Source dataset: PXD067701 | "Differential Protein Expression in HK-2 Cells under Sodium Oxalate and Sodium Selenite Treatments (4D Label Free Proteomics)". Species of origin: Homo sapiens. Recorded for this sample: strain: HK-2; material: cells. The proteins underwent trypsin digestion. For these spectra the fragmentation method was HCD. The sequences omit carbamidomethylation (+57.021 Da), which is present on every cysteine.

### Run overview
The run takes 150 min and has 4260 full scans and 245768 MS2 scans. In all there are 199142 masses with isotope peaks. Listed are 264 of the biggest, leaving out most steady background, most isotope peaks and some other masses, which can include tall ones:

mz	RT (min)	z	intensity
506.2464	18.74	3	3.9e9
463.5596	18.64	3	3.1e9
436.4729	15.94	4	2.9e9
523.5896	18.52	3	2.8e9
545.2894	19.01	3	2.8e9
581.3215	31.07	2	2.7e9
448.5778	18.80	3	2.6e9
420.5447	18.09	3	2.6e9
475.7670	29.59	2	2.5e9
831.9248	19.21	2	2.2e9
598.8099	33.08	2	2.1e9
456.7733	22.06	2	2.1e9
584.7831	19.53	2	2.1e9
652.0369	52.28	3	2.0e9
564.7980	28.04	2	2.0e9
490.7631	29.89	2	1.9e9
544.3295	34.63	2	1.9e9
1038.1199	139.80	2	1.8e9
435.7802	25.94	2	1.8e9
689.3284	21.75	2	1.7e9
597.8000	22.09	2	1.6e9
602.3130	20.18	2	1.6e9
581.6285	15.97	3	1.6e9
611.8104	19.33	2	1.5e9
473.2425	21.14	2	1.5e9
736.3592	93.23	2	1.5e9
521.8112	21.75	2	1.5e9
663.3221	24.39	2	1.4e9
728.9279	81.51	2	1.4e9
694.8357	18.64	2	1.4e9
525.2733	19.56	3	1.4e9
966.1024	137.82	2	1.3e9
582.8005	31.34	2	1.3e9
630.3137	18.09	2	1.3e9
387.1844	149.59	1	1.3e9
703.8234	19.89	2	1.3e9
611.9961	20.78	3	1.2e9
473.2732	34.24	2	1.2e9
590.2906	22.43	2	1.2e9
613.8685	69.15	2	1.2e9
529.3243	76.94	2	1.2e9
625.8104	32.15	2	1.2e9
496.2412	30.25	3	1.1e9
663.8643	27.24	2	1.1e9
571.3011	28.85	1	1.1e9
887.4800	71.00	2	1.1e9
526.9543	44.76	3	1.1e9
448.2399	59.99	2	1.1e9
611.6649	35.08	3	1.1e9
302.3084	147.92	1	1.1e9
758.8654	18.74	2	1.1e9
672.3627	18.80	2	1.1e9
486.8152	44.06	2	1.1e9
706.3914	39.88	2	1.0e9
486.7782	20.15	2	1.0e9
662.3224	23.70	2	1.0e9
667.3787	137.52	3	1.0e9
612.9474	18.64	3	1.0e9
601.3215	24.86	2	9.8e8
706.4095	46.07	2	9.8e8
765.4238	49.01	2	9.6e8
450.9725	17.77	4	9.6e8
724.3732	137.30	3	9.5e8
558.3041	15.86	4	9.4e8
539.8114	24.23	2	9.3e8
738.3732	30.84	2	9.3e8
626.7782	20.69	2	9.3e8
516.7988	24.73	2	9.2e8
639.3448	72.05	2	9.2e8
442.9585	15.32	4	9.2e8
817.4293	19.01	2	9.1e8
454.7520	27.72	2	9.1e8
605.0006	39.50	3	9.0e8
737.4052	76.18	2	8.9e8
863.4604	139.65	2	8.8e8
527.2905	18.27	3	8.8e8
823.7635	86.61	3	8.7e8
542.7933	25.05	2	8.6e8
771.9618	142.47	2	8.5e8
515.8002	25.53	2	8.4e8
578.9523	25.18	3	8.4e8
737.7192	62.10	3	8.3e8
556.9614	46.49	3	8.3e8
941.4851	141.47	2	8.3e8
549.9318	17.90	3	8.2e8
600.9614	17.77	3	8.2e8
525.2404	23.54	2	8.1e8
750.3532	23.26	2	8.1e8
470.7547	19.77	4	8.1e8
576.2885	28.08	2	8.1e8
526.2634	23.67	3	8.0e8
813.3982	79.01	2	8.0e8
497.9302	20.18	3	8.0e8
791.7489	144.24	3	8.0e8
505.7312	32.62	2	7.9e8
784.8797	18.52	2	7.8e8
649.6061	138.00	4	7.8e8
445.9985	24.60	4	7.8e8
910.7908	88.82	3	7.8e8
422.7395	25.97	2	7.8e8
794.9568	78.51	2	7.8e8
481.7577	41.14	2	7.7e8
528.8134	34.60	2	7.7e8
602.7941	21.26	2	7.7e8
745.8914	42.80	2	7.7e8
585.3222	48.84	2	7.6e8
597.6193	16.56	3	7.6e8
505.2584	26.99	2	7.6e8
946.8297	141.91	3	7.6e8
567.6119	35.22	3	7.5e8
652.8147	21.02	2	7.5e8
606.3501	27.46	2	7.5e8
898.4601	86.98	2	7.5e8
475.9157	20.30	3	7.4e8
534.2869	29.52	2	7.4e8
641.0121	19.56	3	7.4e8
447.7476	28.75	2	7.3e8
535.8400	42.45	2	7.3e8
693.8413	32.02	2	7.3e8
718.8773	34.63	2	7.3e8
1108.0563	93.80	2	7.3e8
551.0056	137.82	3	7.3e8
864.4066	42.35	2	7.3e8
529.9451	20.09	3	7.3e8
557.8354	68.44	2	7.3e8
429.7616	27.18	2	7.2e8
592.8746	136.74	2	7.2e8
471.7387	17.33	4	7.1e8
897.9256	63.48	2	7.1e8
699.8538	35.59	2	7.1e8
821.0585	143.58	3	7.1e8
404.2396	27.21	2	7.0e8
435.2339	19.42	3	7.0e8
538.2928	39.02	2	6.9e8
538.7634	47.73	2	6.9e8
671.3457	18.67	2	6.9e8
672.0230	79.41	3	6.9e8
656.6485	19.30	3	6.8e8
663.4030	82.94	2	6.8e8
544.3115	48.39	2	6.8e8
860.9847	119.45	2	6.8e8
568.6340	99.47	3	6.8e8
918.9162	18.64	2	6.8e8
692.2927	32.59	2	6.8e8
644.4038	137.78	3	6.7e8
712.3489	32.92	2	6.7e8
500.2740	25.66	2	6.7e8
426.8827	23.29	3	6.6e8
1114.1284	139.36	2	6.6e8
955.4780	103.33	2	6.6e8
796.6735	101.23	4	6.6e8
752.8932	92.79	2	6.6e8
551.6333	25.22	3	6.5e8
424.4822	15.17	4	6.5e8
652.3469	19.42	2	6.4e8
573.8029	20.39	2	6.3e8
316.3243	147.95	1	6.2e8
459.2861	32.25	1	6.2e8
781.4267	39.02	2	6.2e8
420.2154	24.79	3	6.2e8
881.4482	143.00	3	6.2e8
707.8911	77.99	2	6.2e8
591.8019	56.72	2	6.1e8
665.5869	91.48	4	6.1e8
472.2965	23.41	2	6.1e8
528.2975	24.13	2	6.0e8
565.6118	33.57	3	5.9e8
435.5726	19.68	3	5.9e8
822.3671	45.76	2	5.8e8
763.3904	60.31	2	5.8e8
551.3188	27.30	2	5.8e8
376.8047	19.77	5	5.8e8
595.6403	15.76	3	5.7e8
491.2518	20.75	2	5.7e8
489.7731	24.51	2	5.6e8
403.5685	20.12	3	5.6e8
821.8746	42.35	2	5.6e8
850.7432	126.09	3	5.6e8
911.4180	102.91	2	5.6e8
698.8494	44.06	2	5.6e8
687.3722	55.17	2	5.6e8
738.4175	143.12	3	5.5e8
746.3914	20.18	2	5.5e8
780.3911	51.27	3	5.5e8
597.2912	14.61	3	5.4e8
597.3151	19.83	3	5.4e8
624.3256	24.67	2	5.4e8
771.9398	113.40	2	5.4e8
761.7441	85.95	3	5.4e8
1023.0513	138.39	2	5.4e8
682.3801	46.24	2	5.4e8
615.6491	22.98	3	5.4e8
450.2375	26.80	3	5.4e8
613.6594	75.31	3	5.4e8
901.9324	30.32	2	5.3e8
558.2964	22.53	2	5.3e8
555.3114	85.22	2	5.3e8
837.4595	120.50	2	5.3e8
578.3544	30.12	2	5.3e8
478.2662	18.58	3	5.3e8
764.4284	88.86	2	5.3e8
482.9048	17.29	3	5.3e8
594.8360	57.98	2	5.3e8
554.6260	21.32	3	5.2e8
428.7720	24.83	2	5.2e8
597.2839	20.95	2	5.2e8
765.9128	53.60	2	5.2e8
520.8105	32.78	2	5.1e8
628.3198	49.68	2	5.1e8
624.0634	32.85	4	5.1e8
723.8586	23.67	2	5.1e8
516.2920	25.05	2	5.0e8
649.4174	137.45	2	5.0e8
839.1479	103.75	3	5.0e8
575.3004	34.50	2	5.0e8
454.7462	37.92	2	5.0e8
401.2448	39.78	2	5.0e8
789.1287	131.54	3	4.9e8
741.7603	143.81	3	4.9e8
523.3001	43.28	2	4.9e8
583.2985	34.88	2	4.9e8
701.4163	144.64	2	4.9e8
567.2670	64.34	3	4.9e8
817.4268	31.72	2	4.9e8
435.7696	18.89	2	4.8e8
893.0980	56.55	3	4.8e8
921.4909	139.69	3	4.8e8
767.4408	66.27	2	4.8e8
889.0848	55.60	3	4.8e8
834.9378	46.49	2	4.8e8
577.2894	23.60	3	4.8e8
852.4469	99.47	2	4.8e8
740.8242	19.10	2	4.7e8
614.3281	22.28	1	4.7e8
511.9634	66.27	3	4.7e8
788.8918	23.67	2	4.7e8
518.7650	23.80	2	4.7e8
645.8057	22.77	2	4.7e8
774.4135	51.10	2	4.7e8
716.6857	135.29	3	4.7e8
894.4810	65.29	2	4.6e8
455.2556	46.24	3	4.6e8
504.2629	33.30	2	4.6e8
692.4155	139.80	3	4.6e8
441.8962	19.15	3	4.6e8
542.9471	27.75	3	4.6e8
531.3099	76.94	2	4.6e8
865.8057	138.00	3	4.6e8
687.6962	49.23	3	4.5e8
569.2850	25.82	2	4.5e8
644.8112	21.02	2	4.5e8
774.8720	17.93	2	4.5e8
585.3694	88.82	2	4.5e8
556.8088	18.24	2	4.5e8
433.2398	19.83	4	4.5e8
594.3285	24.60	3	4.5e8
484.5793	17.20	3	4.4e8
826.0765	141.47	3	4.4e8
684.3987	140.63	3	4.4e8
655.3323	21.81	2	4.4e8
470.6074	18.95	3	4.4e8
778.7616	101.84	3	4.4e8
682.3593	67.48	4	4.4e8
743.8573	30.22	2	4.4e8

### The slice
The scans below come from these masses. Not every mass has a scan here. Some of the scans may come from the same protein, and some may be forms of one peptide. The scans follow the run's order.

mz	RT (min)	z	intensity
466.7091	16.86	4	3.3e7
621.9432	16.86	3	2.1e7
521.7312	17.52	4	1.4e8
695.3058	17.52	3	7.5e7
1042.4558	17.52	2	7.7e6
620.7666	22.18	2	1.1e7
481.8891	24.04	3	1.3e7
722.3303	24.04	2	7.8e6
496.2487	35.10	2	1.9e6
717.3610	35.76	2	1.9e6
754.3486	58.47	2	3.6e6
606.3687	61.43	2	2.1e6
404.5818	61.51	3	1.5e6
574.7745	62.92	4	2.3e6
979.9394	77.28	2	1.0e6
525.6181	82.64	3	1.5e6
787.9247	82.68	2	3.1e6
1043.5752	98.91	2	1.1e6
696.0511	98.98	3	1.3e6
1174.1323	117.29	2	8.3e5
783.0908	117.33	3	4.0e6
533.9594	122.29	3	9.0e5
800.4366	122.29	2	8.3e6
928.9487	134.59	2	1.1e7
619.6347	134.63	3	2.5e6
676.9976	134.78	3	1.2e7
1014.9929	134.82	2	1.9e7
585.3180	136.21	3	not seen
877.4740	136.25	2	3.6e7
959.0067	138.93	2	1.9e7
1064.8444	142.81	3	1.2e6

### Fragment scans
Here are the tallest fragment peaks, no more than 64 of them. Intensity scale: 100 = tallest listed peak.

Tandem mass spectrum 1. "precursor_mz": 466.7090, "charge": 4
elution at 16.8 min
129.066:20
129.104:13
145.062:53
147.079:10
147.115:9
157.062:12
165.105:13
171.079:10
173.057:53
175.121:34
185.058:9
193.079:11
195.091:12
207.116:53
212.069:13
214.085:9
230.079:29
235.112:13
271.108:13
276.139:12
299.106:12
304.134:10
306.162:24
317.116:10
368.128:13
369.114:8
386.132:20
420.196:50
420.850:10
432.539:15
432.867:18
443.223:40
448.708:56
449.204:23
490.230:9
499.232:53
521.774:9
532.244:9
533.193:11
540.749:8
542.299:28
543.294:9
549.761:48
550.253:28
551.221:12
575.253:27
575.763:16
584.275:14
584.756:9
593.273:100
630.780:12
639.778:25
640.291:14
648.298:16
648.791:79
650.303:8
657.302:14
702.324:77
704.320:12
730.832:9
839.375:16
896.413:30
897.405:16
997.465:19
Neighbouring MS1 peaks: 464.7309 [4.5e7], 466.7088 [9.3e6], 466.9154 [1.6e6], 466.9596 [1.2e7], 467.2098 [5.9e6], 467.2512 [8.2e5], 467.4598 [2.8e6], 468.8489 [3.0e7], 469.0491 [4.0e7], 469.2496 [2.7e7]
Sequence: DGGSSFQSTTGHCVHMR (very strong)
Fragment ions:
145.06,a_2
173.06,b_2
175.12,y_1
195.09,internal GH
207.12,internal SF-CO
212.07,b_3-H2O
230.08,b_3
235.11,internal SF
276.14,internal FQ
299.11,b_4-H2O
306.16,y_2
317.12,b_4
386.13,b_5-H2O
420.20,y_6^2+
443.22,y_3
448.71,y_7^2+
490.23,y_8-H2O^2+
499.23,y_8^2+
540.75,y_9-H2O^2+
542.30,y_4
549.76,y_9^2+
551.22,b_6
584.76,y_10-NH3^2+
593.27,y_10^2+
648.30,y_11-H2O^2+
648.79,y_11-NH3^2+
657.30,y_11^2+
702.32,y_5
730.83,y_12^2+
839.38,y_6
896.41,y_7
997.47,y_8

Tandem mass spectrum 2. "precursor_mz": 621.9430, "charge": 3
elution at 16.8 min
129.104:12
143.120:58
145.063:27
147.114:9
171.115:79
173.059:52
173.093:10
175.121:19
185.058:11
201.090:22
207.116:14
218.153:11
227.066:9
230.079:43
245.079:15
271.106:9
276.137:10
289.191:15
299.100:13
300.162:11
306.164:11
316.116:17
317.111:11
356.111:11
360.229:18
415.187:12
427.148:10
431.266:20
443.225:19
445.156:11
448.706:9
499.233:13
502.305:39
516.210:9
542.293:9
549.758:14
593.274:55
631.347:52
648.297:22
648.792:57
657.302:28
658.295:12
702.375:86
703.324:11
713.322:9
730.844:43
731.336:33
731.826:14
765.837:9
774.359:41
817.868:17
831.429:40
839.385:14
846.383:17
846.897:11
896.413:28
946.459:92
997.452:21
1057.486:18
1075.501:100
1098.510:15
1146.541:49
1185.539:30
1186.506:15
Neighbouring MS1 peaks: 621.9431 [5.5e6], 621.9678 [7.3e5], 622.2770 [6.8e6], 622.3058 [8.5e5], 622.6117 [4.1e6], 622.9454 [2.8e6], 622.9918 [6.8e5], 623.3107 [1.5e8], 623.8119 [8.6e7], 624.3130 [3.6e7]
The same neutral mass as scan 1, in a different charge state and at about the same time. Recurring here: that scan's y_7, y_7^2+, y_8, y_8^2+, y_9^2+, y_10^2+, y_11^2+ and y_12^2+.
Sequence: DGGSSFQSTTGHCVHMR (very strong)
Fragment ions:
145.06,a_2
173.06,b_2
175.12,y_1
230.08,b_3
299.10,b_4-H2O
306.16,y_2
317.11,b_4
443.23,y_3
448.71,y_7^2+
499.23,y_8^2+
542.29,y_4
549.76,y_9^2+
593.27,y_10^2+
648.30,y_11-H2O^2+
648.79,y_11-NH3^2+
657.30,y_11^2+
730.84,y_12^2+
765.84,y_13-NH3^2+
774.36,y_13^2+
817.87,y_14^2+
839.39,y_6
846.38,y_15^2+
896.41,y_7
997.45,y_8
1098.51,y_9
1185.54,y_10

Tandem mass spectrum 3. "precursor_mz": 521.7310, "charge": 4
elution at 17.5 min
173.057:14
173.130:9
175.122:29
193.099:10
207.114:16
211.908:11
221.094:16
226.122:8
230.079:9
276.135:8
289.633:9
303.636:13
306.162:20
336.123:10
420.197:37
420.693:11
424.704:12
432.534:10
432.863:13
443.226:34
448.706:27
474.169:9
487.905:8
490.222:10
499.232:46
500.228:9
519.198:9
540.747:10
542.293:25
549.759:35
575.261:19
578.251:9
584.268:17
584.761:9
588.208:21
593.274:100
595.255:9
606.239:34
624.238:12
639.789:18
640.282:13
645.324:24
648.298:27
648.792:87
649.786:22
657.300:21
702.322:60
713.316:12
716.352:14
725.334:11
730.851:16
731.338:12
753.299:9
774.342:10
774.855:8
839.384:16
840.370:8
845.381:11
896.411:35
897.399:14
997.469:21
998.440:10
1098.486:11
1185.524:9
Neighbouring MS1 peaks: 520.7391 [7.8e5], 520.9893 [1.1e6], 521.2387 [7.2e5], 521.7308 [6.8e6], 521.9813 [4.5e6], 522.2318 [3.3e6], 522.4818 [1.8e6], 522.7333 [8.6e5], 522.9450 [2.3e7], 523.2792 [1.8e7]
Against scan 2, the neutral mass is about 220.09 Da heavier. Shared peaks include scan 2's y_8^2+, y_9, y_9^2+, y_10, y_10^2+, y_11^2+, y_12^2+ and y_13^2+.
Sequence: YGDGGSSFQSTTGHCVHMR (very strong)
Fragment ions:
173.06,internal GD
175.12,y_1
193.10,a_2
221.09,b_2
230.08,internal GDG
276.14,internal FQ
306.16,y_2
336.12,b_3
420.20,y_6^2+
443.23,y_3
448.71,y_7^2+
490.22,y_8-H2O^2+
499.23,y_8^2+
519.20,b_6-H2O
540.75,y_9-H2O^2+
542.29,y_4
549.76,y_9^2+
584.27,y_10-H2O^2+
584.76,y_10-NH3^2+
593.27,y_10^2+
624.24,b_7
648.30,y_11-H2O^2+
648.79,y_11-NH3^2+
657.30,y_11^2+
702.32,y_5
730.85,y_12^2+
753.30,b_8-H2O
774.34,y_13^2+
839.38,y_6
896.41,y_7
997.47,y_8
1098.49,y_9
1185.52,y_10

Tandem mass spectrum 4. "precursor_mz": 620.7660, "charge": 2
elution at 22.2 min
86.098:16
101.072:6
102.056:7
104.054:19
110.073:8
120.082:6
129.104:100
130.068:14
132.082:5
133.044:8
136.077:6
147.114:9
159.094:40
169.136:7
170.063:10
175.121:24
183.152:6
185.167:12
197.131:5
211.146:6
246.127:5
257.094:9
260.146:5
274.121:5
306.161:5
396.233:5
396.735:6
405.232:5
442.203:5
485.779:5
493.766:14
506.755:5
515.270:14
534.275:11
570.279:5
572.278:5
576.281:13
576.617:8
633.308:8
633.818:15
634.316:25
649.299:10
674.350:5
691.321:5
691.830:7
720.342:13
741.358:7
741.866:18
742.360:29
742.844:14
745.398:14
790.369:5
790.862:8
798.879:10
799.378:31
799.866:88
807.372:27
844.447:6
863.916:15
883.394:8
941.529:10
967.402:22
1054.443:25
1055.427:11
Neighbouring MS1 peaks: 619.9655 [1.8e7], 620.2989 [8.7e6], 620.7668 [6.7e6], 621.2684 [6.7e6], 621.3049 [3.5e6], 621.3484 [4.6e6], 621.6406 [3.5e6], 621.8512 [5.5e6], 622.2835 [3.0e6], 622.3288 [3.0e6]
Sequence: WSCSADEVMR (very strong)
Fragment ions:
102.06,Imm-E
104.05,Imm-M
133.04,Imm-C(cam)
159.09,Imm-W
175.12,y_1
246.13,a_2
274.12,b_2
306.16,y_2
405.23,y_3
534.28,y_4
649.30,y_5
720.34,y_6
807.37,y_7
967.40,y_8
1054.44,y_9

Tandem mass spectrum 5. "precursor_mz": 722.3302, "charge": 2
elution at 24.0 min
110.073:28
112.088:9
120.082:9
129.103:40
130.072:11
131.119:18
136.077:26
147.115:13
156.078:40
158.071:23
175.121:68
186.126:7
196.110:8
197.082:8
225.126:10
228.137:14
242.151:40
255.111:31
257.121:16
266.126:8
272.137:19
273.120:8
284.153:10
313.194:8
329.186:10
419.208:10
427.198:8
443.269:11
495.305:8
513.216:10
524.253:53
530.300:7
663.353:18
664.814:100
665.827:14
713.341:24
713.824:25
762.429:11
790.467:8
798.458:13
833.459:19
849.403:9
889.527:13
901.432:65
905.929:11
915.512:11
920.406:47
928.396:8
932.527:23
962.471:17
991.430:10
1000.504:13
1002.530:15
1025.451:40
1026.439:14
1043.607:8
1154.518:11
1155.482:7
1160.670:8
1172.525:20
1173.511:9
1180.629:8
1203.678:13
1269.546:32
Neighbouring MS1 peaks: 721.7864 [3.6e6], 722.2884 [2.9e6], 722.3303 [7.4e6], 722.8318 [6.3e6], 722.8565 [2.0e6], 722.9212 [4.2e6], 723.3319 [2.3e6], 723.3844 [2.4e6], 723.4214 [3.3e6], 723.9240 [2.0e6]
Sequence: DRFPAMSDAYDR (very strong)
Fragment ions:
112.09,Imm-R-NH3
120.08,Imm-F
136.08,Imm-Y
175.12,y_1
255.11,b_2-NH3
272.14,b_2
273.12,y_2-NH3
419.21,b_3
524.25,y_4
664.81,y_11^2+
713.82,prec-NH3^2+
920.41,b_8
928.40,y_8
991.43,b_9
1025.45,y_9
1154.52,b_10
1155.48,y_10-NH3
1172.53,y_10
1269.55,b_11

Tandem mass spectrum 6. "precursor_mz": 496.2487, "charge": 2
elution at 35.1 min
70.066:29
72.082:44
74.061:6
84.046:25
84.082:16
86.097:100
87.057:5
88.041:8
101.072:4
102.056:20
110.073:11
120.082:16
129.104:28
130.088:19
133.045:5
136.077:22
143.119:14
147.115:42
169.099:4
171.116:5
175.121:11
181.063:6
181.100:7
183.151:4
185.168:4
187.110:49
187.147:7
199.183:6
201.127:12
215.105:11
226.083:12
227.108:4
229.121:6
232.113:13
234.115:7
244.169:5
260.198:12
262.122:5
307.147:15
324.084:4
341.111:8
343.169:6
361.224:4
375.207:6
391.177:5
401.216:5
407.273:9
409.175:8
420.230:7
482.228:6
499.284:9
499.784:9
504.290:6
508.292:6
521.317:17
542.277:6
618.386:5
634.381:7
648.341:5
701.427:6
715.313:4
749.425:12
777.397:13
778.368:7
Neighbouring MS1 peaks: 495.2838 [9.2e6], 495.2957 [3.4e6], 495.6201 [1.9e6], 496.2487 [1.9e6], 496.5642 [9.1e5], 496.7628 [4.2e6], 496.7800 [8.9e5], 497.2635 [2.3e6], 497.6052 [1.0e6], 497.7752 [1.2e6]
Sequence: DVEDILCK (very strong)
Fragment ions:
72.08,Imm-V
84.05,Imm-E-H2O
84.08,Imm-K-NH3
86.10,Imm-L/I
88.04,a_1
102.06,Imm-E
129.10,y_1-H2O
130.09,y_1-NH3
133.05,Imm-C(cam)
147.12,y_1
187.11,a_2
215.11,b_2
307.15,y_2
420.23,y_3
648.34,y_5
777.40,y_6

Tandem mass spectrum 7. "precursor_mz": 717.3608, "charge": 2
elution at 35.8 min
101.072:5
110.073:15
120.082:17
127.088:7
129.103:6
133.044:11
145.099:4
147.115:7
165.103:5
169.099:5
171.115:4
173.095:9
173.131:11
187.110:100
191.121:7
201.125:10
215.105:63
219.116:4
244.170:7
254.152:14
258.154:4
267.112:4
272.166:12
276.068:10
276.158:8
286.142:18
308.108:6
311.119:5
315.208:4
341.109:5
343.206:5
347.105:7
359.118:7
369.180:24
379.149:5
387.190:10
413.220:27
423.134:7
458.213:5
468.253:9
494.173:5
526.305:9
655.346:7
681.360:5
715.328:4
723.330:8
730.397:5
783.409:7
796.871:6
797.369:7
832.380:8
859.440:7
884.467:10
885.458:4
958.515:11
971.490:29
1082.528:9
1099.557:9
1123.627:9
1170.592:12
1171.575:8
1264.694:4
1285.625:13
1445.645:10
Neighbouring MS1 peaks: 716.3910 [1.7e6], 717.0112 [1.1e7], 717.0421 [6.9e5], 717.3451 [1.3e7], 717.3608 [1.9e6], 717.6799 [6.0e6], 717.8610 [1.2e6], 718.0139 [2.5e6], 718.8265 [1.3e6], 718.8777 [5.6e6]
Sequence: DSSSVVEWTQAPK (strong)
Fragment ions:
101.07,Imm-Q
129.10,y_1-H2O
147.12,y_1
244.17,y_2
315.21,y_3
526.31,y_5-H2O
730.40,y_6
859.44,y_7
958.52,y_8
Probable second peptide in the scan: DVATVAFCDAQSTQEIHEK/3 at m/z 717.01, with b_2 215.11, y_2 276.16, b_3 286.14, y_3 413.22, y_6 783.41, y_7 884.47, y_8 971.49, y_9 1099.56, y_10 1170.59, y_11 1285.63

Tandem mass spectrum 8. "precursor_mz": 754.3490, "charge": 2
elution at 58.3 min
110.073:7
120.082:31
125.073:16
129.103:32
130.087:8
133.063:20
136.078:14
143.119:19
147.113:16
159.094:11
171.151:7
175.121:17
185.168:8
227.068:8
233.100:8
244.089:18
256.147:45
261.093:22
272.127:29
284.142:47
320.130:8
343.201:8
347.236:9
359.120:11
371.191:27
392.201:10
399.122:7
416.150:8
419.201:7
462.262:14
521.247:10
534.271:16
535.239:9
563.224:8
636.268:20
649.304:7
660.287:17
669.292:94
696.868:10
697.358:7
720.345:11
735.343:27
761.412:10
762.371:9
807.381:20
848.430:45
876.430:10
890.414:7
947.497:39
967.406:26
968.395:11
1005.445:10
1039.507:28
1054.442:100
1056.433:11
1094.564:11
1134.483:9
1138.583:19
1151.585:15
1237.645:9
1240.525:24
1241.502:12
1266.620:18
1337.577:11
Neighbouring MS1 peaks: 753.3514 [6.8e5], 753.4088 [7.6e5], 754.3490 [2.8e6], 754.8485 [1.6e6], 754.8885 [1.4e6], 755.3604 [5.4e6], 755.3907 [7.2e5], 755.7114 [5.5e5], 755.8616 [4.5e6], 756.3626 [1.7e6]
Compared with scan 4, this peptide measures about 267.17 Da heavier. Shared peaks include that scan's y_1, y_4, y_5, y_6, y_7, y_8 and y_9.
Sequence: GLPWSCSADEVMR (very strong)
Fragment ions:
143.12,a_2
159.09,Imm-W
175.12,y_1
534.27,y_4
649.30,y_5
660.29,y_11-H2O^2+
669.29,y_11^2+
720.35,y_6
807.38,y_7
967.41,y_8
1054.44,y_9
1240.53,y_10
1337.58,y_11

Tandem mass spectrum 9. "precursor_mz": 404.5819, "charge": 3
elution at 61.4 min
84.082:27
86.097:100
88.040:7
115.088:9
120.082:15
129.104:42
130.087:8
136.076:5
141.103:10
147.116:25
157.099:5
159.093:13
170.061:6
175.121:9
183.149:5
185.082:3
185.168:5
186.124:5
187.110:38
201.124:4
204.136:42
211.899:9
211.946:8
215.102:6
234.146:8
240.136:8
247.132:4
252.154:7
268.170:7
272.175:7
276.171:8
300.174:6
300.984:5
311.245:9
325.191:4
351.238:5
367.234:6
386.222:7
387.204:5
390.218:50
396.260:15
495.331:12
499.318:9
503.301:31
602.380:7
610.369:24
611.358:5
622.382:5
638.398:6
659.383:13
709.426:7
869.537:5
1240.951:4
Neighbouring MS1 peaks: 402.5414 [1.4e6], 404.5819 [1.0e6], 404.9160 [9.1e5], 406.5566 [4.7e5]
Sequence: DVKPLGVIWGK (very strong)
Fragment ions:
84.08,Imm-K-NH3
86.10,Imm-L/I
88.04,a_1
129.10,y_1-H2O
130.09,y_1-NH3
147.12,y_1
157.10,internal GV
159.09,Imm-W
186.12,y_2-H2O
187.11,a_2
204.14,y_2
215.10,b_2
252.15,y_4^2+
268.17,b_5-H2O^2+
272.18,internal IW-CO
300.17,internal IW
325.19,b_3-H2O
367.23,internal PLGV
390.22,y_3
499.32,y_9^2+
503.30,y_4
602.38,y_5
610.37,b_6
659.38,y_6
709.43,b_7
869.54,y_8

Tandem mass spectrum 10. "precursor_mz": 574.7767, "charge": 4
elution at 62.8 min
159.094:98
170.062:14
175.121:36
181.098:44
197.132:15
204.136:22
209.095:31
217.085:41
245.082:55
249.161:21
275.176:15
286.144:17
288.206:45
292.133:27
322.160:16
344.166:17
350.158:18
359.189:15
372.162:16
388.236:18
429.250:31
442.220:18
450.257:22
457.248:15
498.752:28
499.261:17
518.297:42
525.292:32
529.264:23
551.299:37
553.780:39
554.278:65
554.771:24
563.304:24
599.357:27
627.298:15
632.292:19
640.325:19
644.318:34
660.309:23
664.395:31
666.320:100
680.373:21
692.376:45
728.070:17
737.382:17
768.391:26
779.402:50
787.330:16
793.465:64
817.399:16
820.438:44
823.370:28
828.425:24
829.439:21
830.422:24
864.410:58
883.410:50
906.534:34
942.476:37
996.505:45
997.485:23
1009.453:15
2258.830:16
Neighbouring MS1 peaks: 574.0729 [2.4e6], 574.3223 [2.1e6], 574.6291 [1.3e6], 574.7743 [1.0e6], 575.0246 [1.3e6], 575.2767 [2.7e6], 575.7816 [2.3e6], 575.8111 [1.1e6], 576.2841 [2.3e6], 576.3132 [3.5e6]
Sequence: DKDGLMYWYQLDQDHNVR (very strong)
Fragment ions:
159.09,Imm-W
175.12,y_1
286.14,internal DGL
388.24,y_3
498.75,y_8^2+
525.29,y_4
529.26,b_5
553.78,y_9-H2O^2+
554.28,y_9-NH3^2+
640.33,y_5
644.32,y_10^2+
660.31,b_6
768.39,y_6
823.37,b_7
883.41,y_7
996.51,y_8
1009.45,b_8

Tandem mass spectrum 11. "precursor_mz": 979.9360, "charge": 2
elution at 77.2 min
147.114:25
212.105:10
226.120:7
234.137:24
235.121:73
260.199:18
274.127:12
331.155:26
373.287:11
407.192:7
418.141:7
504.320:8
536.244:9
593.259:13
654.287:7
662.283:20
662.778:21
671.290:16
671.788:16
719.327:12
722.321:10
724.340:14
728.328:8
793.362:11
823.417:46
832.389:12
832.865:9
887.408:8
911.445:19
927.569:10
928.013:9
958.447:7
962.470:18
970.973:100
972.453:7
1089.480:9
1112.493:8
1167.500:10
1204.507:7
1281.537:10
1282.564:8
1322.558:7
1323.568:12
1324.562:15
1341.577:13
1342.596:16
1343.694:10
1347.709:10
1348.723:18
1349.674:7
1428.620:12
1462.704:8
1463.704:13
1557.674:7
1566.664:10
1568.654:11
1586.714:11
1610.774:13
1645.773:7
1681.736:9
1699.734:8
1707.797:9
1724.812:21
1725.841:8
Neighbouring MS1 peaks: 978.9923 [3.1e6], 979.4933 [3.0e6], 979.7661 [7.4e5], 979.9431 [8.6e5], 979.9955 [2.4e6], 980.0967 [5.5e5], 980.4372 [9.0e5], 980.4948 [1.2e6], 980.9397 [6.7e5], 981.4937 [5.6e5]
Sequence: ICQEFNSTWAWEMEK (strong)
Fragment ions:
147.11,y_1
274.13,b_2
407.19,y_3
536.24,y_4
722.32,y_5
793.36,y_6
1167.50,y_9
1281.54,y_10
1428.62,y_11
1557.67,y_12

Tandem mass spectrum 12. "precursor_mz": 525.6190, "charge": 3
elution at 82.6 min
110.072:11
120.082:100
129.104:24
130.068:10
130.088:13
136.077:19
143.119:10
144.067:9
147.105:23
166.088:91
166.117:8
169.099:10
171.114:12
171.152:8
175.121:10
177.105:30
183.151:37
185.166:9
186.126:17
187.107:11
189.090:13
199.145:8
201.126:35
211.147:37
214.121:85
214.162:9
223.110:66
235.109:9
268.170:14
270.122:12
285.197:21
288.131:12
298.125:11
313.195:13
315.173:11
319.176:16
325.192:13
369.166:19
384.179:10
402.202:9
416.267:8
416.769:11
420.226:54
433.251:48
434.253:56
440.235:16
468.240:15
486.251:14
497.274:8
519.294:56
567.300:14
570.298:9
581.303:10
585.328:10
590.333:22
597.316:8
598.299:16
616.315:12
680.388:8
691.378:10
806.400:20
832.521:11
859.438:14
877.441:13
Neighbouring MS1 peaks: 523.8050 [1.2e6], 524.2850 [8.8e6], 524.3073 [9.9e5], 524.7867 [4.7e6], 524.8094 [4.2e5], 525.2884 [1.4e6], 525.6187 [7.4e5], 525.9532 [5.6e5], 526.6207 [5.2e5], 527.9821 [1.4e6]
Sequence: EWAVVLADTAVTSGR (very strong)
Fragment ions:
175.12,y_1
298.13,b_2-H2O
319.18,y_3
369.17,b_3-H2O
420.23,y_4
519.29,y_5
567.30,b_5-H2O
590.33,y_6
680.39,b_6-H2O
691.38,y_7
806.40,y_8
859.44,y_9-H2O
877.44,y_9

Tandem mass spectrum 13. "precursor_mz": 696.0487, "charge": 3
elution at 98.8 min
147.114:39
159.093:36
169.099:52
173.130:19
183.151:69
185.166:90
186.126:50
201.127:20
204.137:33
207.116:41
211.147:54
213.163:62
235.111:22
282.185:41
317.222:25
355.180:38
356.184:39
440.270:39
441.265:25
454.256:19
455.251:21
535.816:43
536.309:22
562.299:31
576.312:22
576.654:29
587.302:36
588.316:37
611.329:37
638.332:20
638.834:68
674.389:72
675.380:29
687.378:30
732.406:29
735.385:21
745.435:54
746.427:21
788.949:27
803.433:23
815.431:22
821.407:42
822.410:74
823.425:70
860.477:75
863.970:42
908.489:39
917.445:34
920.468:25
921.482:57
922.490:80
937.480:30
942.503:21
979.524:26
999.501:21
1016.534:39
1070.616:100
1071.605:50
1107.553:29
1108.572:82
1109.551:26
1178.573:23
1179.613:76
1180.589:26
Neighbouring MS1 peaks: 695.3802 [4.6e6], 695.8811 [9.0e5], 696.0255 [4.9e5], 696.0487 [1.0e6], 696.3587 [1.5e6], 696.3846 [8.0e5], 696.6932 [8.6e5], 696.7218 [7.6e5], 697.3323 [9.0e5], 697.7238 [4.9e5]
Sequence: YGGNGIVGAQVPLGAGIALACK (strong)
Fragment ions:
147.11,y_1
535.82,y_11^2+
562.30,y_5
675.38,y_6
732.41,y_7
803.43,y_8
860.48,y_9
917.45,b_10
999.50,b_11-NH3
1016.53,b_11
1070.62,y_11

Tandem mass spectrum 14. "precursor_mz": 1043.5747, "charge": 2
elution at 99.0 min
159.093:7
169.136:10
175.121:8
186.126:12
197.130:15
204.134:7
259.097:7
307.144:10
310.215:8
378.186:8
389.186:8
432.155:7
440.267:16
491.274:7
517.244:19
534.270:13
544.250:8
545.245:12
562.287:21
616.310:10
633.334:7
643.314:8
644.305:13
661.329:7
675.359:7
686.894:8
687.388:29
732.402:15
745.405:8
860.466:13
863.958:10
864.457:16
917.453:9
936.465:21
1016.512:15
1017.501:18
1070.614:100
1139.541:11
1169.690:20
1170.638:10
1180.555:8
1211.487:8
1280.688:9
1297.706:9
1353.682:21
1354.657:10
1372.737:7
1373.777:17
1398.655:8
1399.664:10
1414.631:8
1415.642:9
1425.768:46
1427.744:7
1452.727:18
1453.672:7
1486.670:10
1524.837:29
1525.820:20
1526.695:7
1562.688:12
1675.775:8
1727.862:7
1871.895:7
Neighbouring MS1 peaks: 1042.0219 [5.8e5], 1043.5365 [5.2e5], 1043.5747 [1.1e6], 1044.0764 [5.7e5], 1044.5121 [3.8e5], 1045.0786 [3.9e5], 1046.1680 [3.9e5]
Same neutral mass as scan 13, in a different charge state and at about the same time. Recurring here: that scan's b_10, b_11, y_7, y_9 and y_11.
Sequence: YGGNGIVGAQVPLGAGIALACK (strong)
Fragment ions:
197.13,internal VP
307.14,y_2
310.22,internal VPL
378.19,y_3
432.16,b_5-NH3
491.27,y_4
544.25,b_6-H2O
545.25,b_6-NH3
633.33,a_7
643.31,b_7-H2O
644.31,b_7-NH3
661.33,b_7
732.40,y_7
860.47,y_9
917.45,b_10
1016.51,b_11
1070.61,y_11
1169.69,y_12
1280.69,y_13-NH3
1297.71,y_13
1425.77,y_15
1524.84,b_17

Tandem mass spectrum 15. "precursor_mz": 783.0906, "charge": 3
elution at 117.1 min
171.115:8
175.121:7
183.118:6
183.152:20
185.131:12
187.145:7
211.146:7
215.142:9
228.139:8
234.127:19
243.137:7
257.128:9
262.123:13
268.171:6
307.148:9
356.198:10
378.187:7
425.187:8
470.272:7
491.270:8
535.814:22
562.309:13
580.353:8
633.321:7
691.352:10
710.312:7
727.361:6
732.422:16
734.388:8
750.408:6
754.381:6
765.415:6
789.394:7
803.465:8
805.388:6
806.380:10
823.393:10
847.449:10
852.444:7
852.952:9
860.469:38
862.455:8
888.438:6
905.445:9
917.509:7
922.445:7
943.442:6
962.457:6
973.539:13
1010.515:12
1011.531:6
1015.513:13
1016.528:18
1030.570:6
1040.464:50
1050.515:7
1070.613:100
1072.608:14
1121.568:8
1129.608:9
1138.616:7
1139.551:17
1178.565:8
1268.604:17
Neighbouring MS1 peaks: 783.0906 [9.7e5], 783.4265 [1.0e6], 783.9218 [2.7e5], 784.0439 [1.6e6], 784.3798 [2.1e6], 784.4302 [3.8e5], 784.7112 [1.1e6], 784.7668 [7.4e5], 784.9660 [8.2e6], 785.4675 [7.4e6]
Against scan 14, this peptide measures about 261.12 Da heavier. Shared peaks include that scan's y_2, y_3, y_4, y_9 and y_11. Moved by the same mass: that scan's b_7 to 922.45 (b_9 here), b_10 to 1178.57 (b_12 here).
Sequence: NFYGGNGIVGAQVPLGAGIALACK (very strong)
Fragment ions:
228.14,internal VGA
234.13,a_2
257.13,internal GAQ
262.12,b_2
268.17,internal PLG
307.15,y_2
356.20,internal VGAQ
378.19,y_3
425.19,b_3
491.27,y_4
535.81,y_11^2+
562.31,y_5
710.31,b_7
732.42,y_7
803.47,y_8
805.39,b_8-H2O
823.39,b_8
860.47,y_9
922.45,b_9
962.46,b_10-NH3
973.54,y_10
1050.52,b_11
1070.61,y_11
1178.57,b_12

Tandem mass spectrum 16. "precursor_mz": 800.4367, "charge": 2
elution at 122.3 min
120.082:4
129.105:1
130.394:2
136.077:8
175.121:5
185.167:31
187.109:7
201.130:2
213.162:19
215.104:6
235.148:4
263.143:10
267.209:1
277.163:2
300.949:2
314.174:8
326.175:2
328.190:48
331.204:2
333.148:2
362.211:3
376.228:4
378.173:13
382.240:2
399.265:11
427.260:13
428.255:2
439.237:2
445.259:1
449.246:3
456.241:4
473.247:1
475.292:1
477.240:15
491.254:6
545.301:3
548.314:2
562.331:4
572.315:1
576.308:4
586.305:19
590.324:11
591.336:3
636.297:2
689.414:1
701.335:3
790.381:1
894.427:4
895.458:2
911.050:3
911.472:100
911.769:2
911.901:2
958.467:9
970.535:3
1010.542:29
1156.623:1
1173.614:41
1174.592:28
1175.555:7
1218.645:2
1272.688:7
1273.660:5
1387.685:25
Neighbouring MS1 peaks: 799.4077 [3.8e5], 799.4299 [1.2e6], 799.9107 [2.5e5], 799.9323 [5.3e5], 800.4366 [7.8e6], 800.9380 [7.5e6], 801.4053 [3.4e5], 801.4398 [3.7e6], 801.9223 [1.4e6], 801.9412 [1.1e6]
Sequence: IVDVYVPLDFYTR (very strong)
Fragment ions:
120.08,Imm-F
136.08,Imm-Y
175.12,y_1
185.17,a_2
187.11,internal VD-CO
213.16,b_2
215.10,internal VD
235.15,internal VY-CO
263.14,internal VY
314.17,internal VDV
326.18,internal PLD
328.19,b_3
362.21,internal VYV
378.17,internal DVY
399.27,a_4
427.26,b_4
439.24,y_3
456.24,y_7^2+
473.25,internal PLDF
477.24,internal VDVY
562.33,a_5
572.32,b_5-H2O
586.31,y_4
590.32,b_5
701.34,y_5
911.47,y_7
1010.54,y_8
1173.61,y_9
1272.69,y_10

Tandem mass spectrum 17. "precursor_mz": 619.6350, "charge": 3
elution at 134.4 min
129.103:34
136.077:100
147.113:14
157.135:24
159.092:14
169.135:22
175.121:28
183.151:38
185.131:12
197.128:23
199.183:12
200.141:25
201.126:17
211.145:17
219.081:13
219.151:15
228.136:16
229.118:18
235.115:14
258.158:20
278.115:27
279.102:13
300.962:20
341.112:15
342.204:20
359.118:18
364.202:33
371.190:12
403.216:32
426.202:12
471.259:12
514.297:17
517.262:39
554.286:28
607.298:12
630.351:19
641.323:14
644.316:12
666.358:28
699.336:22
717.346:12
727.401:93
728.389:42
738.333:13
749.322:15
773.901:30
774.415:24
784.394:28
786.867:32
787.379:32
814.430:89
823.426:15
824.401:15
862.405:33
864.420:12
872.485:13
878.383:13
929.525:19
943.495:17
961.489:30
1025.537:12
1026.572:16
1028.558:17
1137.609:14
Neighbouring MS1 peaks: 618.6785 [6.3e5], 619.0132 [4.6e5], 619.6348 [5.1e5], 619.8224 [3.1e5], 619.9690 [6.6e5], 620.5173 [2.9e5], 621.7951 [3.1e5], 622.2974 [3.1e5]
Sequence: ENDIYNFFSPLNPMR (very strong)
Fragment ions:
136.08,Imm-Y
175.12,y_1
341.11,b_3-H2O
359.12,b_3
364.20,y_6^2+
403.22,y_3
517.26,y_4
630.35,y_5
727.40,y_6
749.32,b_6
814.43,y_7
864.42,y_14^2+
878.38,b_7-H2O
943.50,y_8-H2O
961.49,y_8

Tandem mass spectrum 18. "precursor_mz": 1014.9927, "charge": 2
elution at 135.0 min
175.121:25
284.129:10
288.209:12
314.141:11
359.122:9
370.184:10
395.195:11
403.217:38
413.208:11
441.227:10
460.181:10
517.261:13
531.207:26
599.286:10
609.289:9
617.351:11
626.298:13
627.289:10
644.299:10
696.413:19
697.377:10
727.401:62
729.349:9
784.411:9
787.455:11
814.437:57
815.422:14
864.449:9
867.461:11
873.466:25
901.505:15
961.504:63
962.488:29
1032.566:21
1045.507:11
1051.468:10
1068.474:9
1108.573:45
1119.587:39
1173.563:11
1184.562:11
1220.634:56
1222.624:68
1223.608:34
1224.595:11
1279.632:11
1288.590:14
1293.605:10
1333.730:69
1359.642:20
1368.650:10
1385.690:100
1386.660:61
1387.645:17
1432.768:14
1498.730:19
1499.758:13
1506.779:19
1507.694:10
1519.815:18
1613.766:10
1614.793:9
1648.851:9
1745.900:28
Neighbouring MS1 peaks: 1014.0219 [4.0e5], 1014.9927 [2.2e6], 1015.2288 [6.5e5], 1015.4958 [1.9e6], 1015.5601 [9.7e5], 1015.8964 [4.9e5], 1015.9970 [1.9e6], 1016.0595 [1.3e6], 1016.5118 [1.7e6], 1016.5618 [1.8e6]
Compared with scan 17, the neutral mass is about 172.09 Da heavier. Shared peaks include scan 17's y_1, y_3, y_4, y_6, y_7 and y_8. Shifted by that mass: that scan's b_3 to 531.21 (b_5 here).
Sequence: ATENDIYNFFSPLNPMR (very strong)
Fragment ions:
175.12,y_1
284.13,b_3-H2O
359.12,internal END
403.22,y_3
517.26,y_4
531.21,b_5
644.30,b_6
727.40,y_6
814.44,y_7
961.50,y_8
1068.47,b_9
1108.57,y_9
1222.62,y_10
1368.65,y_11-NH3
1385.69,y_11

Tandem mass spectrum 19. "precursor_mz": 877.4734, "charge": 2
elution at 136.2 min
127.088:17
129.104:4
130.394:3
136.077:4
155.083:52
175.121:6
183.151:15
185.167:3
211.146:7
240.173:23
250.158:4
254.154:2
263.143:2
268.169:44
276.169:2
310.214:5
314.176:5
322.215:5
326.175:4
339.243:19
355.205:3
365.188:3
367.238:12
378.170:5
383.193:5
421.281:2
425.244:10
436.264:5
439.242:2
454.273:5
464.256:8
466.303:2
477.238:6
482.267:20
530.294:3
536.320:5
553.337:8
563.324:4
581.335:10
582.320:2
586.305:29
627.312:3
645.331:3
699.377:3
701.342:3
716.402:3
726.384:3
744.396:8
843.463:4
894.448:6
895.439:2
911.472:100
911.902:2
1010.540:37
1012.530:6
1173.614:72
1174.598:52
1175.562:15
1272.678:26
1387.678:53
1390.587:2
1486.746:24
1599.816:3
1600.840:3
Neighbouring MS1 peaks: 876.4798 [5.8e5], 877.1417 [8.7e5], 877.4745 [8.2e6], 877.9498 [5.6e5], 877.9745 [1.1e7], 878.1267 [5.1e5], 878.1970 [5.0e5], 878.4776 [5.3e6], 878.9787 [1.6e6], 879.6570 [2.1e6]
Against scan 16, this peptide measures about 154.07 Da heavier. The peaks in common include scan 16's y_1, y_4, y_7, y_8, y_9 and y_10. Moved by the same mass: scan 16's b_2 to 367.24 (b_4 here), b_3 to 482.27 (b_5 here), b_4 to 581.34 (b_6 here), b_5 to 744.40 (b_7 here).
Sequence: GPIVDVYVPLDFYTR (very strong)
Fragment ions:
127.09,a_2
136.08,Imm-Y
155.08,b_2
175.12,y_1
183.15,internal PI-CO
211.15,internal PI
240.17,a_3
250.16,b_3-H2O
263.14,internal VY
268.17,b_3
276.17,y_2
310.21,internal PIV
314.18,internal VDV
326.18,internal PLD
339.24,a_4
367.24,b_4
378.17,internal DVY
425.24,internal PIVD
454.27,a_5
464.26,b_5-H2O
477.24,internal VDVY
482.27,b_5
553.34,a_6
563.32,b_6-H2O
581.34,b_6
586.31,y_4
716.40,a_7
726.38,b_7-H2O
744.40,b_7
843.46,b_8
894.45,y_7-NH3
911.47,y_7
1010.54,y_8
1173.61,y_9
1272.68,y_10

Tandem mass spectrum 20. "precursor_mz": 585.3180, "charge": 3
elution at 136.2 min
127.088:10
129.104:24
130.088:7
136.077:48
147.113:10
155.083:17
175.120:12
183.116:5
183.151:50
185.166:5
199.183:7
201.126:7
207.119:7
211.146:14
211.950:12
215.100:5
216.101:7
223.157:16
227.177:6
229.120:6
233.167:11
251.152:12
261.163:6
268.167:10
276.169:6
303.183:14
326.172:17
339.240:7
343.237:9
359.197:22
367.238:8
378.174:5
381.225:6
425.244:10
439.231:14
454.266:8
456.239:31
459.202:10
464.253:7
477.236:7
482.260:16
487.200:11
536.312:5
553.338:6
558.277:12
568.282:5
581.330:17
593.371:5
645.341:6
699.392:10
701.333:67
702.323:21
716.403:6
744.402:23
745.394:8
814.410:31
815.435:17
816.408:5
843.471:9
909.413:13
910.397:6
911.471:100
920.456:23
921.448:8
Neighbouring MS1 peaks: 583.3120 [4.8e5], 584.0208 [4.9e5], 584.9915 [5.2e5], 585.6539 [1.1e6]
Same neutral mass as scan 19, in a different charge state and at about the same time. Shared peaks include scan 19's b_4, b_5, b_6, b_7, b_8, y_1, y_2 and y_7.
Sequence: GPIVDVYVPLDFYTR (very strong)
Fragment ions:
127.09,a_2
136.08,Imm-Y
155.08,b_2
175.12,y_1
183.15,internal PI-CO
201.13,internal LD-CO
211.15,internal PI
229.12,internal LD
268.17,b_3
276.17,y_2
326.17,internal PLD
339.24,a_4
367.24,b_4
425.24,internal PIVD
439.23,y_3
456.24,y_7^2+
464.25,b_5-H2O
477.24,internal VDVY
482.26,b_5
553.34,a_6
568.28,y_4-H2O
581.33,b_6
701.33,y_5
716.40,a_7
744.40,b_7
814.41,y_6
843.47,b_8
911.47,y_7

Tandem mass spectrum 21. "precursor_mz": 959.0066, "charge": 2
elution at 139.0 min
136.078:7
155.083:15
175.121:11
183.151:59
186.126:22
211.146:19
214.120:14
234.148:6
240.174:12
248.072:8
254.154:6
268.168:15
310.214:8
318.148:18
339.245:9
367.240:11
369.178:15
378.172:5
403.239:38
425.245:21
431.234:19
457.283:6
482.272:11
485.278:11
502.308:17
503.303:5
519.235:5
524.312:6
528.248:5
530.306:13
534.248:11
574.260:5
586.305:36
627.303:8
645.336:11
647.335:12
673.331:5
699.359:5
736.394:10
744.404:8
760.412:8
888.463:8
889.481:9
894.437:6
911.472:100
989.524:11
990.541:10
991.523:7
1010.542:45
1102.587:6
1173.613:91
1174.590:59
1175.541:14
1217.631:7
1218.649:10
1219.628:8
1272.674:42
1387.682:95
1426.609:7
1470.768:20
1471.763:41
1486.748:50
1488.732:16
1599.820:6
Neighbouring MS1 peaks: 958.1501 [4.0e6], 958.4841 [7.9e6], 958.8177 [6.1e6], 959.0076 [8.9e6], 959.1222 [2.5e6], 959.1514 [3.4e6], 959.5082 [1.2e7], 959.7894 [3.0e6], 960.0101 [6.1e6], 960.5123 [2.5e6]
Relative to scan 19, this peptide measures about 163.07 Da heavier. The peaks in common include that scan's y_1, y_4, y_7, y_8, y_9 and y_10. Shifted by that mass: that scan's b_2 to 318.15 (b_3 here), b_3 to 431.23 (b_4 here), b_4 to 530.31 (b_5 here), b_5 to 645.34 (b_6 here), b_6 to 744.40 (b_7 here).
Sequence: YGPIVDVYVPLDFYTR (very strong)
Fragment ions:
136.08,Imm-Y
155.08,internal GP
175.12,y_1
183.15,internal PI-CO
211.15,internal PI
268.17,internal GPI
310.21,internal PIV
318.15,b_3
367.24,internal GPIV
378.17,internal DVY
403.24,a_4
425.25,internal PIVD
431.23,b_4
502.31,a_5
524.31,internal PIVDV
530.31,b_5
586.31,y_4
645.34,b_6
744.40,b_7
894.44,y_7-NH3
911.47,y_7
1010.54,y_8
1173.61,y_9
1272.67,y_10
1387.68,y_11

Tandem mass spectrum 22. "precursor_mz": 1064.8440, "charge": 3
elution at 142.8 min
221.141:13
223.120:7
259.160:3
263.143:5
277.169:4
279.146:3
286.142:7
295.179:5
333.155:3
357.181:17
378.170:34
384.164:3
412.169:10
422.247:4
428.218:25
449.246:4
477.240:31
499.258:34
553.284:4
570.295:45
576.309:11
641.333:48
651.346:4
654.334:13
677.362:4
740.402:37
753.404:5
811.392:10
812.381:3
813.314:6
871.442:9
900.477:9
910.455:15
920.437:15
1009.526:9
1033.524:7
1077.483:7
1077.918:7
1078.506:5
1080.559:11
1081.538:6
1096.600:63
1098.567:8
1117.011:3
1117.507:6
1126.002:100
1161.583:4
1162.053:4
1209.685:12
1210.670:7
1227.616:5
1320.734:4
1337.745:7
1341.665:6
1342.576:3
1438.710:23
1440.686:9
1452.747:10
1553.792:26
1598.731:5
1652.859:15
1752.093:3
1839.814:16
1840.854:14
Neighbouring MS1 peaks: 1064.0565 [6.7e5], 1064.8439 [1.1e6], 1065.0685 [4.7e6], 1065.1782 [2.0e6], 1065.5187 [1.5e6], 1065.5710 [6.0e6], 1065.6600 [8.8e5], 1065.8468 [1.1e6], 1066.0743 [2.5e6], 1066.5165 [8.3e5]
Sequence: [+42.0106]-ATAAAAAAVMAPPGCPGSCPNFAVVCSFLER (very strong)
Fragment ions:
286.14,b_3
357.18,b_4
412.17,internal PPGC
428.22,b_5
499.26,b_6
570.30,b_7
641.33,b_8
651.35,y_5
740.40,b_9
811.39,y_6
871.44,b_10
910.46,y_7
920.44,y_16^2+
1009.53,y_8
1077.48,y_19^2+
1080.56,y_9
1117.01,y_20-H2O^2+
1117.51,y_20-NH3^2+
1126.00,y_20^2+
1227.62,y_10
1341.67,y_11
1438.71,y_12
Probable second peptide in the scan: DVYVVTDQIPVFVTMFQK/2 at m/z 1065.07, with b_3 378.17, y_3 422.25, b_4 477.24, y_4 553.28, b_5 576.31, y_5 654.33, y_6 753.40, y_7 900.48, b_9 1033.52, y_9 1096.60, y_10 1209.69, y_11 1337.75

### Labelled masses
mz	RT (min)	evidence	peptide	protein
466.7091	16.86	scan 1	DGGSSFQSTTGHCVHMR	HNRNPH2
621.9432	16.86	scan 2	DGGSSFQSTTGHCVHMR	HNRNPH2
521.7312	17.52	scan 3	YGDGGSSFQSTTGHCVHMR	HNRNPH2
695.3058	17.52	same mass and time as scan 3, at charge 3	YGDGGSSFQSTTGHCVHMR	HNRNPH2
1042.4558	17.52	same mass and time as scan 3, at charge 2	YGDGGSSFQSTTGHCVHMR	HNRNPH2
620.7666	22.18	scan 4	WSCSADEVMR	HNRNPH2
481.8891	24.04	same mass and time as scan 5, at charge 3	DRFPAMSDAYDR	PNP
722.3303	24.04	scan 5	DRFPAMSDAYDR	PNP
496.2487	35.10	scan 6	DVEDILCK	TBC1D15
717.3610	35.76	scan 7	DSSSVVEWTQAPK	TBC1D15
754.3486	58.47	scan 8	GLPWSCSADEVMR	HNRNPH2
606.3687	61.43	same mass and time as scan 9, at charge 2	DVKPLGVIWGK	UBLCP1
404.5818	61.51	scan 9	DVKPLGVIWGK	UBLCP1
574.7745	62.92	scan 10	DKDGLMYWYQLDQDHNVR	RSF1
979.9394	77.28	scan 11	ICQEFNSTWAWEMEK	RSF1
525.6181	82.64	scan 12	EWAVVLADTAVTSGR	SPRYD4
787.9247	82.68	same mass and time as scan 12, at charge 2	EWAVVLADTAVTSGR	SPRYD4
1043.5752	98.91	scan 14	YGGNGIVGAQVPLGAGIALACK	PDHA1
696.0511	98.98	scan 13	YGGNGIVGAQVPLGAGIALACK	PDHA1
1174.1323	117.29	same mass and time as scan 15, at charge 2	NFYGGNGIVGAQVPLGAGIALACK	PDHA1
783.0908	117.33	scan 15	NFYGGNGIVGAQVPLGAGIALACK	PDHA1
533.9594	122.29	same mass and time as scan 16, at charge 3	IVDVYVPLDFYTR	SRSF10
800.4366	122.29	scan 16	IVDVYVPLDFYTR	SRSF10
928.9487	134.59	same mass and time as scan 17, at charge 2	ENDIYNFFSPLNPMR	HNRNPH2
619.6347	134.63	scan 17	ENDIYNFFSPLNPMR	HNRNPH2
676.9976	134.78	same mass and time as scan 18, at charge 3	ATENDIYNFFSPLNPMR	HNRNPH2
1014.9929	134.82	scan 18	ATENDIYNFFSPLNPMR	HNRNPH2
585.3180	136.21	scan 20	GPIVDVYVPLDFYTR	SRSF10
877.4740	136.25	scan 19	GPIVDVYVPLDFYTR	SRSF10
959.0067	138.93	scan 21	YGPIVDVYVPLDFYTR	SRSF10
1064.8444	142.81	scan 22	[+42.0106]-ATAAAAAAVMAPPGCPGSCPNFAVVCSFLER	RSF1

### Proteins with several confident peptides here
- Scans 1, 2, 3, 4, 8, 17 and 18: 6 peptides of Heterogeneous nuclear ribonucleoprotein H2 (HNRNPH2, P55795). These scans cover residues 17-29, 276-294 and 300-316 of its 449 residues.
- Scans 6 and 7: 2 peptides of TBC1 domain family member 15 (TBC1D15, Q8TC07). These scans cover residues 69-81 and 599-606 of its 691 residues.
- Scans 10, 11 and 22: 3 peptides of Remodeling and spacing factor 1 (RSF1, Q96T23). These scans cover residues 2-32, 94-108 and 157-174 of its 1441 residues.
- Scans 13, 14 and 15: 2 peptides of Pyruvate dehydrogenase E1 component subunit alpha, somatic form, mitochondrial (PDHA1, P08559). These scans cover residues 159-182 of its 390 residues.
- Scans 16, 19, 20 and 21: 3 peptides of Serine/arginine-rich splicing factor 10 (SRSF10, O75494). These scans cover residues 33-48 of its 262 residues.